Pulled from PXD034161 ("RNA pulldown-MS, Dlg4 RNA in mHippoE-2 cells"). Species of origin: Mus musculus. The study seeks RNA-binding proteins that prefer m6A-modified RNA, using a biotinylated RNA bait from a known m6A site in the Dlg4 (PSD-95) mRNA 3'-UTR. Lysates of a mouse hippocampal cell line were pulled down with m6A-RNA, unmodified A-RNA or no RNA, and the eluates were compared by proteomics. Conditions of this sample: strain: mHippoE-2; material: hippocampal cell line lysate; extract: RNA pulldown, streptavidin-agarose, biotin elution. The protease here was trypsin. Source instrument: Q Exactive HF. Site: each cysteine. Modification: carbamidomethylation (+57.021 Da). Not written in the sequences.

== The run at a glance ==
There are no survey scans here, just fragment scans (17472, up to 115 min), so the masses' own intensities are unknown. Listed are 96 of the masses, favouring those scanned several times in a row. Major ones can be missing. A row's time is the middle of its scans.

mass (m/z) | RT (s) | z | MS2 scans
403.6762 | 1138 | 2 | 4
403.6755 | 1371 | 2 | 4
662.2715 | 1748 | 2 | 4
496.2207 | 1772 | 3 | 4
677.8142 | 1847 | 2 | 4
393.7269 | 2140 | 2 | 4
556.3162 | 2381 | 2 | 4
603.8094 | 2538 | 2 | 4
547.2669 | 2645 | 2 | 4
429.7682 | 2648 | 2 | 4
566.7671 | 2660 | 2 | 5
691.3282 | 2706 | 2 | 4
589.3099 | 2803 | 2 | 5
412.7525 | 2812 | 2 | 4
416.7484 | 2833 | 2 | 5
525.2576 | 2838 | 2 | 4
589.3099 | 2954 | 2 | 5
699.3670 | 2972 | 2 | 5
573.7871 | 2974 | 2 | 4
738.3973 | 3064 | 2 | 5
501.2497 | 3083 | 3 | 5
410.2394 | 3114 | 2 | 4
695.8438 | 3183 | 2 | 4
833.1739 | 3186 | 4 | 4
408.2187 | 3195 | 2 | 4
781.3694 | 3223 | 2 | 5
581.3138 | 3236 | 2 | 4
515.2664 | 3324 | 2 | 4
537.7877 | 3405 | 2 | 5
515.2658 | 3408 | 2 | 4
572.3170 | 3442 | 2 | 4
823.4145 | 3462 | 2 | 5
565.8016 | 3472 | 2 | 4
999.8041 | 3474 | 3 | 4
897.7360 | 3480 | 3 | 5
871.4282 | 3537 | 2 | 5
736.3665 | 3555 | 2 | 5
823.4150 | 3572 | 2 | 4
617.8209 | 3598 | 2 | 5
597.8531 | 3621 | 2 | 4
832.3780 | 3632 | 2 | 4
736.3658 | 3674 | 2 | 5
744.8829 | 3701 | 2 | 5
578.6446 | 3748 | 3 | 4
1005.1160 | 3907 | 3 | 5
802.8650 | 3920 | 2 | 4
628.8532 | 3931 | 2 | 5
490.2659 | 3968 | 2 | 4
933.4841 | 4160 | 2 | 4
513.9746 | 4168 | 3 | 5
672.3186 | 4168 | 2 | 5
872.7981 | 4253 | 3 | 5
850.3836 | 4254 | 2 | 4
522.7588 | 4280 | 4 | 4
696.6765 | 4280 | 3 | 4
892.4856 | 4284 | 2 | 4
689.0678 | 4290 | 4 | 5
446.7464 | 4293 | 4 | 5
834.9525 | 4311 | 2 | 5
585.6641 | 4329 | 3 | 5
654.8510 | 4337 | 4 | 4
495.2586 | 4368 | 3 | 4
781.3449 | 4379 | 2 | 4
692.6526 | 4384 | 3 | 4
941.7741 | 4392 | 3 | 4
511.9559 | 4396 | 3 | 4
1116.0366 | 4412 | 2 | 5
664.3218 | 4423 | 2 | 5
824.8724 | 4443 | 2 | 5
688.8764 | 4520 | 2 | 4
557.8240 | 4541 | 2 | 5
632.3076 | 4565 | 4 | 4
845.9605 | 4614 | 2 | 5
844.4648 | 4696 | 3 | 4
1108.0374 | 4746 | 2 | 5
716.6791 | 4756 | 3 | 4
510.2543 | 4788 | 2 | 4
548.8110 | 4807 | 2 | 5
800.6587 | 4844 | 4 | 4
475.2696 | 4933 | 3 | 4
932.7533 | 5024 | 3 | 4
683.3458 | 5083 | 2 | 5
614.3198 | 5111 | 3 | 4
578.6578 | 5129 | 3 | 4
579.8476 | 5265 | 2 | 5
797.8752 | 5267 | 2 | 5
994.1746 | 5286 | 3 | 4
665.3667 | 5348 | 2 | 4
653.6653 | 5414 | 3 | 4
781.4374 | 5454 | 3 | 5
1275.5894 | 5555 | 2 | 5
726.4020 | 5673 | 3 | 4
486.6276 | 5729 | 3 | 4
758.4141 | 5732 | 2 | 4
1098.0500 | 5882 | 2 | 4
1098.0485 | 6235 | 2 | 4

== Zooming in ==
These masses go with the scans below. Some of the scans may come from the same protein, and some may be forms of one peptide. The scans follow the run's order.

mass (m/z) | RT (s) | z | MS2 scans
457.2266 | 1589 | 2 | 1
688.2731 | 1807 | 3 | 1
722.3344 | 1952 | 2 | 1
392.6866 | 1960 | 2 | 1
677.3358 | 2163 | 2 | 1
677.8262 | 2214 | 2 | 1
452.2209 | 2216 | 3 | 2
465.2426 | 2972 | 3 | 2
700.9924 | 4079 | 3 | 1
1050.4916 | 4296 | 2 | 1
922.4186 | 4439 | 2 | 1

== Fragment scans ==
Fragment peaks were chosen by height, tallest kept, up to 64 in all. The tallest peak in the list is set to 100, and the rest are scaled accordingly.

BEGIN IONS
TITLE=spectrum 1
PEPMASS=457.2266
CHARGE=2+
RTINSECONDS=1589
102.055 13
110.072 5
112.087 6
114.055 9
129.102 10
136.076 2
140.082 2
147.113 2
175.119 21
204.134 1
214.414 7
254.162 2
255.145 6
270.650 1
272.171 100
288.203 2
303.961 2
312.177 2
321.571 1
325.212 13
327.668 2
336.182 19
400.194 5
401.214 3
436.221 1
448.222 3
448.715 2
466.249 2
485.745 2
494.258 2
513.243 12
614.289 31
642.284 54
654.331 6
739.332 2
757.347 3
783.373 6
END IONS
Interpretation: [+42.0106]-AENREPR [0.98]
From: Ribonuclease P protein subunit p20 (Pop7, Q9DCH2)
Peak assignments:
m/z 272.171: y2
m/z 642.284: b5
m/z 614.289: a5
m/z 175.119: y1
m/z 336.182: y5^2
m/z 102.055: imm E
m/z 513.243: b4
m/z 114.055: b1
m/z 783.373: y6-17
m/z 654.331: y5-17
m/z 112.087: imm R-17
m/z 255.145: y2-17
m/z 400.194: internal ENR
m/z 448.222: precursor-18^2
m/z 401.214: y3
m/z 739.332: b6
m/z 254.162: y2-18
m/z 448.715: precursor-17^2
m/z 327.668: y5-17^2
m/z 270.650: y4-17^2

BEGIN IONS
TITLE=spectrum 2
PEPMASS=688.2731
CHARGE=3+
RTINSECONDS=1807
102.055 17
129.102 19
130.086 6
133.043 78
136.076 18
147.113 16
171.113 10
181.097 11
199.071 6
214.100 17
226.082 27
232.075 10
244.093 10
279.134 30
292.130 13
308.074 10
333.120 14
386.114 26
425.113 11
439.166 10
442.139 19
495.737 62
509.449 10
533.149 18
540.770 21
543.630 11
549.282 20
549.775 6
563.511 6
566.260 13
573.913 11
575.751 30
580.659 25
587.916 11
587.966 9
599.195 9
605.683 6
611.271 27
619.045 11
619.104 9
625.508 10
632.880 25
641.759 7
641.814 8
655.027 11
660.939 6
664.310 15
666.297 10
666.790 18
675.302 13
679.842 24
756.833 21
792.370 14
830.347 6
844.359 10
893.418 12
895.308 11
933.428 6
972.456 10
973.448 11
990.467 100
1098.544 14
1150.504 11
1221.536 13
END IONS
Interpretation: ENCM[+15.9949]YQACPTQDCNKK [0.99]
From: Replication protein A 70 kDa DNA-binding subunit (Rpa1, Q8VEE4)
Peak assignments:
m/z 990.467: y8
m/z 133.043: imm C(cam)
m/z 495.737: y8^2
m/z 575.751: y9^2
m/z 226.082: b2-18
m/z 611.271: y10^2
m/z 386.114: b3-18
m/z 756.833: y12^2
m/z 549.282: y4
m/z 129.102: y1-18
m/z 533.149: b4-18
m/z 666.790: y11-17^2
m/z 136.076: imm Y
m/z 102.055: a1
m/z 147.113: y1
m/z 664.310: y5
m/z 792.370: y6
m/z 1221.536: y10
m/z 292.130: internal YQ
m/z 675.302: y11^2
m/z 893.418: y7
m/z 973.448: y8-17
m/z 1150.504: y9
m/z 895.308: b7-18
m/z 439.166: internal M[+15.9949]YQ
m/z 972.456: y8-18
m/z 666.297: y11-18^2
m/z 308.074: internal CM[+15.9949]
m/z 244.093: b2
m/z 232.075: internal AC
m/z 599.195: internal CM[+15.9949]YQ
m/z 830.347: y13^2
m/z 130.086: y1-17

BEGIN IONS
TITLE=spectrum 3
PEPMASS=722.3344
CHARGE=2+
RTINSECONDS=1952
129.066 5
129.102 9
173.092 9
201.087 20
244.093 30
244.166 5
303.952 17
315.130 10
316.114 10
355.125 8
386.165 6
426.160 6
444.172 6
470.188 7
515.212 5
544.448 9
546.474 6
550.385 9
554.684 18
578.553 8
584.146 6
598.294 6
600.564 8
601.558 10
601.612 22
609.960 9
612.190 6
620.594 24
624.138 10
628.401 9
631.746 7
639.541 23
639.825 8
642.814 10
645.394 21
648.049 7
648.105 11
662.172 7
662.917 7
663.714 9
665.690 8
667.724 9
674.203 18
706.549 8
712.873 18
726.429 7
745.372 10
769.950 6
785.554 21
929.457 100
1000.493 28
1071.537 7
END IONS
Interpretation: AEDGAAPSPSSETPK [0.99]
From: Myristoylated alanine-rich C-kinase substrate (Marcks, P26645)
Peak assignments:
m/z 929.457: y9
m/z 244.093: internal DGA
m/z 1000.493: y10
m/z 201.087: b2
m/z 315.130: internal DGAA
m/z 316.114: b3
m/z 745.372: y7
m/z 173.092: a2
m/z 129.102: y1-18
m/z 355.125: b4-18
m/z 1071.537: y11
m/z 444.172: b5
m/z 426.160: b5-18
m/z 244.166: y2
m/z 515.212: b6

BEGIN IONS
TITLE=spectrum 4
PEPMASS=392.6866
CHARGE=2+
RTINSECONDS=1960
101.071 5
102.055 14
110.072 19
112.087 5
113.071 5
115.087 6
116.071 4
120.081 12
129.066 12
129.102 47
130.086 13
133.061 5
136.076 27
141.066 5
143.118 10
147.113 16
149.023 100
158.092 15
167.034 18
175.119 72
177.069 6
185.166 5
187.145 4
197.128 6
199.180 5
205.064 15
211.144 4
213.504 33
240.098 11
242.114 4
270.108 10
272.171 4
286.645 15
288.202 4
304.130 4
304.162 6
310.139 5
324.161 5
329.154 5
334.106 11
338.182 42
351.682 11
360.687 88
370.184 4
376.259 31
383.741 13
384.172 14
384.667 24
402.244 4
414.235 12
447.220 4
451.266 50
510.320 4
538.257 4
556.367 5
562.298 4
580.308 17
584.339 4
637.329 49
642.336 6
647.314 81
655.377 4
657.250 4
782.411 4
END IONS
Interpretation: M[+15.9949]GAQFSK [0.90]
From: Myristoylated alanine-rich C-kinase substrate (Marcks, P26645)
Peak assignments:
m/z 360.687: precursor-64^2
m/z 637.329: y6
m/z 129.102: y1-18
m/z 580.308: y5
m/z 147.113: y1
m/z 205.064: b2
m/z 384.172: precursor-17^2
m/z 130.086: y1-17
m/z 120.081: imm F
m/z 177.069: a2
m/z 141.066: b2-64
m/z 101.071: imm Q
m/z 562.298: y5-18

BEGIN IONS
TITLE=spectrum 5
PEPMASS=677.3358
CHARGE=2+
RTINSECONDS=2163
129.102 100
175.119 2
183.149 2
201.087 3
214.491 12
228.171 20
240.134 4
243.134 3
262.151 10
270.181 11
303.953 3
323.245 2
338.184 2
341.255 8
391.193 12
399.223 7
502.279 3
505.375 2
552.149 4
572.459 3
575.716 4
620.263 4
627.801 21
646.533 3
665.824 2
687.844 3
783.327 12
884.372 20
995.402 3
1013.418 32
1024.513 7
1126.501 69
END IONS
Interpretation: VKLETYNDESR [0.99]
From: Replication protein A 70 kDa DNA-binding subunit (Rpa1, Q8VEE4)
Peak assignments:
m/z 1126.501: y9
m/z 1013.418: y8
m/z 627.801: y10^2
m/z 884.372: y7
m/z 228.171: b2
m/z 391.193: y3
m/z 783.327: y6
m/z 262.151: y2
m/z 341.255: b3
m/z 620.263: y5
m/z 243.134: internal LE
m/z 995.402: y8-18
m/z 323.245: b3-18
m/z 175.119: y1

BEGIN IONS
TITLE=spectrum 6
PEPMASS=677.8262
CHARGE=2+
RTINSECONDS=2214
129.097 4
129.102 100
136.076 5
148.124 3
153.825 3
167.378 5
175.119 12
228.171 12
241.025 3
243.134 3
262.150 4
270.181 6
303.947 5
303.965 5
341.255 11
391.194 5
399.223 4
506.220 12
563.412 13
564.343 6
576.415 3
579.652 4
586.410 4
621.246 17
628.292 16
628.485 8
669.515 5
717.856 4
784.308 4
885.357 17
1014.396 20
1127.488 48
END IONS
Compared with scan 5, the neutral mass is about 0.98 Da heavier. Shared peaks include that scan's b2, b3, y1, y2 and y3. Moved by the same mass: scan 5's y5 to 621.246, y6 to 784.308, y7 to 885.357, y8 to 1014.396, y9 to 1127.488.
Interpretation: VKLETYN[+0.9840]DESR [0.99]
From: Replication protein A 70 kDa DNA-binding subunit (Rpa1, Q8VEE4)
Peak assignments:
m/z 1127.488: y9
m/z 1014.396: y8
m/z 621.246: y5
m/z 885.357: y7
m/z 628.292: y10^2
m/z 506.220: y4
m/z 228.171: b2
m/z 175.119: y1
m/z 341.255: b3
m/z 391.194: y3
m/z 136.076: imm Y
m/z 262.150: y2
m/z 784.308: y6
m/z 243.134: internal LE

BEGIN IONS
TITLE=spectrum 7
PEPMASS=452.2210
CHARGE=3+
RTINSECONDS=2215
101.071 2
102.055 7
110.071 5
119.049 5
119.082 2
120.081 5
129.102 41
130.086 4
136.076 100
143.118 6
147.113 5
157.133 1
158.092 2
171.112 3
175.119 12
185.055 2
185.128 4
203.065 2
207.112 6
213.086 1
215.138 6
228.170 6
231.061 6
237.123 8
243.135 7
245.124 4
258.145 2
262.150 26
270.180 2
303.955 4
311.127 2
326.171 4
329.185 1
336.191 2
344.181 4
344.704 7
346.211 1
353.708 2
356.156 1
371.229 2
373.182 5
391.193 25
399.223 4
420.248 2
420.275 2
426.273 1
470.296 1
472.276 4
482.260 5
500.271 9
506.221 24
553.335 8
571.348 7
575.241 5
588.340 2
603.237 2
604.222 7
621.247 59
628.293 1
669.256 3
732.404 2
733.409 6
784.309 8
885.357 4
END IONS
Same neutral mass as scan 6, at another charge and at about the same time. Shared peaks include scan 6's y1, y2, y3, y4, y5, y6, y7 and y10^2.
Interpretation: VKLETYN[+0.9840]DESR [0.99]
From: Replication protein A 70 kDa DNA-binding subunit (Rpa1, Q8VEE4)
Peak assignments:
m/z 136.076: imm Y
m/z 621.247: y5
m/z 262.150: y2
m/z 391.193: y3
m/z 506.221: y4
m/z 175.119: y1
m/z 784.309: y6
m/z 553.335: b5-18
m/z 102.055: imm E
m/z 604.222: y5-17
m/z 243.135: internal LE
m/z 571.348: b5
m/z 228.170: b2
m/z 231.061: internal N[+0.9840]D
m/z 215.138: internal LE-28
m/z 373.182: y3-18
m/z 472.276: internal KLET
m/z 245.124: y2-17
m/z 344.181: internal LET
m/z 326.171: internal LET-18
m/z 885.357: y7
m/z 203.065: internal N[+0.9840]D-28
m/z 371.229: internal KLE
m/z 311.127: y5^2
m/z 158.092: y1-17
m/z 603.237: y5-18
m/z 470.296: b4
m/z 628.293: y10^2

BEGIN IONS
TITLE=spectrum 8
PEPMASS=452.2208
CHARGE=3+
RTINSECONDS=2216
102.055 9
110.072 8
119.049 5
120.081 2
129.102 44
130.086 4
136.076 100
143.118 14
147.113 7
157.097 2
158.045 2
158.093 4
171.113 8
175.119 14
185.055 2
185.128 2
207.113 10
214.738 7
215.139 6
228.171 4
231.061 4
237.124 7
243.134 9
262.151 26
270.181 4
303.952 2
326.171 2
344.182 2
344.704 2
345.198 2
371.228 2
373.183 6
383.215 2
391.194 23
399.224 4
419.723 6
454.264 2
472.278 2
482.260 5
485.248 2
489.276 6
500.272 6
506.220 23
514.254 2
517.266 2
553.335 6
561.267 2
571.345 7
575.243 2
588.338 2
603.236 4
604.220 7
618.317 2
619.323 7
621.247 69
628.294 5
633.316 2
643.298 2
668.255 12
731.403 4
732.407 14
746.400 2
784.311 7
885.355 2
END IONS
Same precursor as scan 7 and at about the same time. The peaks in common include that scan's y1, y2, y3, y4, y5, y6, y7 and y10^2.
Interpretation: VKLETYN[+0.9840]DESR [0.99]
From: Replication protein A 70 kDa DNA-binding subunit (Rpa1, Q8VEE4)
Peak assignments:
m/z 136.076: imm Y
m/z 621.247: y5
m/z 262.151: y2
m/z 391.194: y3
m/z 506.220: y4
m/z 175.119: y1
m/z 102.055: imm E
m/z 243.134: internal LE
m/z 784.311: y6
m/z 571.345: b5
m/z 604.220: y5-17
m/z 215.139: internal LE-28
m/z 373.183: y3-18
m/z 553.335: b5-18
m/z 628.294: y10^2
m/z 228.171: b2
m/z 603.236: y5-18
m/z 231.061: internal N[+0.9840]D
m/z 158.093: y1-17
m/z 885.355: y7
m/z 344.182: internal LET
m/z 472.278: internal KLET
m/z 371.228: internal KLE
m/z 326.171: internal LET-18

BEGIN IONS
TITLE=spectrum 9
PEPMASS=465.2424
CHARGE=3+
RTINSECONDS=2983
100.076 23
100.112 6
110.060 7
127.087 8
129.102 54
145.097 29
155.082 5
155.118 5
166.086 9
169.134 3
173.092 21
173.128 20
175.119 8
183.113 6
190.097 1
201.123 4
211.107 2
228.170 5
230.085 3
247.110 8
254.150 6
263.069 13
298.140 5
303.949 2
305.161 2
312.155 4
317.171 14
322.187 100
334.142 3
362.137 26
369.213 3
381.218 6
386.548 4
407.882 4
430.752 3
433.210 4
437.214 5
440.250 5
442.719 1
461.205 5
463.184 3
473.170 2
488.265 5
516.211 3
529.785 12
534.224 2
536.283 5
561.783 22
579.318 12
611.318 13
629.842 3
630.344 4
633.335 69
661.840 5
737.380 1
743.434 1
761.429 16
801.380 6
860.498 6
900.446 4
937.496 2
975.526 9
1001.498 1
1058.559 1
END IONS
Interpretation: ATVM[+15.9949]DVKPVDFR [0.99]
From: Replication protein A 70 kDa DNA-binding subunit (Rpa1, Q8VEE4)
Peak assignments:
m/z 322.187: y2
m/z 633.335: y5
m/z 145.097: a2
m/z 362.137: internal VM[+15.9949]D
m/z 561.783: y9^2
m/z 173.092: b2
m/z 173.128: internal TV-28
m/z 761.429: y6
m/z 317.171: y5^2
m/z 263.069: internal M[+15.9949]D
m/z 611.318: y10^2
m/z 529.785: y9-64^2
m/z 579.318: y10-64^2
m/z 975.526: y8
m/z 175.119: y1
m/z 247.110: internal VM[+15.9949]
m/z 860.498: y7
m/z 183.113: internal TV-18
m/z 381.218: y6^2
m/z 254.150: b3-18
m/z 437.214: y3
m/z 440.250: internal DVKP
m/z 536.283: y4
m/z 661.840: y11^2
m/z 461.205: internal VM[+15.9949]DV
m/z 488.265: y8^2
m/z 228.170: internal VK
m/z 155.082: b2-18
m/z 407.882: y10^3
m/z 201.123: internal TV
m/z 312.155: internal PVD
m/z 630.344: y11-64^2 isotope
m/z 463.184: internal TVM[+15.9949]D
m/z 629.842: y11-64^2
m/z 430.752: y7^2
m/z 516.211: b5-18
m/z 534.224: b5
m/z 305.161: y2-17
m/z 1058.559: y9-64

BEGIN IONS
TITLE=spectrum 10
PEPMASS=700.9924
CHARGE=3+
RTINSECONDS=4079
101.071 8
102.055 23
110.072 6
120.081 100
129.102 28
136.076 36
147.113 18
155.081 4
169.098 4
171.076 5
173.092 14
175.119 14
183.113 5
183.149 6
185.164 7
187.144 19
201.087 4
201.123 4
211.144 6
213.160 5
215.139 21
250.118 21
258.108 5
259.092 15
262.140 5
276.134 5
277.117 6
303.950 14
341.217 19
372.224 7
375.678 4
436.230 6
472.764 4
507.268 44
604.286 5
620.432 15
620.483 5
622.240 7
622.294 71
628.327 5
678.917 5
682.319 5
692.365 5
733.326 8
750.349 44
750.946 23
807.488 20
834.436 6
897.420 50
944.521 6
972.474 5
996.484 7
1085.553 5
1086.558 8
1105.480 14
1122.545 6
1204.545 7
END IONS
Interpretation: EKNEQAFEEVFQN[+0.9840]ANFR [0.90]
From: Replication protein A 70 kDa DNA-binding subunit (Rpa1, Q8VEE4)
Peak assignments:
m/z 120.081: imm F
m/z 622.294: y5
m/z 897.420: y7
m/z 750.349: y6
m/z 507.268: y4
m/z 102.055: a1
m/z 259.092: internal EE
m/z 1105.480: b9
m/z 175.119: y1
m/z 733.326: y6-17
m/z 101.071: imm Q
m/z 996.484: y8
m/z 1204.545: b10
m/z 436.230: y3
m/z 277.117: internal FE
m/z 276.134: internal FQ
m/z 258.108: internal EQ
m/z 682.319: b6-18
m/z 375.678: y6^2

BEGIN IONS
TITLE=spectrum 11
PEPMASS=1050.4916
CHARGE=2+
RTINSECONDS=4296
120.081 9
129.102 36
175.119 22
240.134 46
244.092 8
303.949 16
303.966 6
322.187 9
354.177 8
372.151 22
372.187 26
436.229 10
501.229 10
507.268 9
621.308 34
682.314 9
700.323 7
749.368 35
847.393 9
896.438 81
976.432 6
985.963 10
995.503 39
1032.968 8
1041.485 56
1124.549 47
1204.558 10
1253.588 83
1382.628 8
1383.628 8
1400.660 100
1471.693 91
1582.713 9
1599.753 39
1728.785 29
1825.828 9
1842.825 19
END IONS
Compared with scan 10, the neutral mass is about 0.99 Da lighter. Recurring here: that scan's y1, y3 and y4. Moved by the same mass: scan 10's y5 to 621.308, y6 to 749.368, y7 to 896.438, y8 to 995.503.
Interpretation: EKNEQAFEEVFQNANFR [0.99]
From: Replication protein A 70 kDa DNA-binding subunit (Rpa1, Q8VEE4)
Peak assignments:
m/z 1400.660: y11
m/z 1471.693: y12
m/z 1253.588: y10
m/z 896.438: y7
m/z 1041.485: precursor-18^2
m/z 1124.549: y9
m/z 240.134: b2-18
m/z 995.503: y8
m/z 1599.753: y13
m/z 749.368: y6
m/z 621.308: y5
m/z 1728.785: y14
m/z 372.187: b3
m/z 175.119: y1
m/z 372.151: internal NEQ
m/z 1842.825: y15
m/z 985.963: y16^2
m/z 436.229: y3
m/z 501.229: b4
m/z 1582.713: y13-17
m/z 682.314: b6-18
m/z 847.393: b7
m/z 322.187: y2
m/z 120.081: imm F
m/z 507.268: y4
m/z 244.092: internal NE
m/z 1383.628: y11-17
m/z 354.177: b3-18
m/z 700.323: b6
m/z 976.432: b8

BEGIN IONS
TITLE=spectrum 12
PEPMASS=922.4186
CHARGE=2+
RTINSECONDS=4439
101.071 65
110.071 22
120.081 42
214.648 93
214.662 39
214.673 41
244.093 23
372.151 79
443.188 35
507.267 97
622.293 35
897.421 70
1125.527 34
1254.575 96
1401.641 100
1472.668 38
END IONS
Relative to scan 10, the neutral mass is about 257.13 Da lighter. Shared peaks include that scan's y4, y5 and y7.
Interpretation: NEQAFEEVFQN[+0.9840]ANFR [0.98]
From: Replication protein A 70 kDa DNA-binding subunit (Rpa1, Q8VEE4)
Peak assignments:
m/z 1401.641: y11
m/z 507.267: y4
m/z 1254.575: y10
m/z 372.151: b3
m/z 897.421: y7
m/z 101.071: imm Q
m/z 120.081: imm F
m/z 1472.668: y12
m/z 443.188: b4
m/z 622.293: y5
m/z 1125.527: y9
m/z 244.093: b2

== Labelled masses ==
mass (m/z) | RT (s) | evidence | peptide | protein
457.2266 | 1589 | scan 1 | [+42.0106]-AENREPR | Pop7
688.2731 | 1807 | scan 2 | ENCM[+15.9949]YQACPTQDCNKK | Rpa1
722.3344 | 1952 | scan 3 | AEDGAAPSPSSETPK | Marcks
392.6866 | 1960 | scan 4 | M[+15.9949]GAQFSK | Marcks
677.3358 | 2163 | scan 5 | VKLETYNDESR | Rpa1
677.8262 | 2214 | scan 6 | VKLETYN[+0.9840]DESR | Rpa1
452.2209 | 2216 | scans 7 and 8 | VKLETYN[+0.9840]DESR | Rpa1
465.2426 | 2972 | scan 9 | ATVM[+15.9949]DVKPVDFR | Rpa1
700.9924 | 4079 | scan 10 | EKNEQAFEEVFQN[+0.9840]ANFR | Rpa1
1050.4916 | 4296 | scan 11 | EKNEQAFEEVFQNANFR | Rpa1
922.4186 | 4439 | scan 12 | NEQAFEEVFQN[+0.9840]ANFR | Rpa1

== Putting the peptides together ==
- Scans 2, 5, 6, 7, 8, 9, 10, 11 and 12: 5 peptides of Replication protein A 70 kDa DNA-binding subunit (Rpa1, Q8VEE4). These scans cover residues 483-498, 561-577, 585-595 and 598-609 of its 623 residues.
- Scans 3 and 4: 2 peptides of Myristoylated alanine-rich C-kinase substrate (Marcks, P26645). These scans cover residues 1-7 and 131-145 of its 309 residues.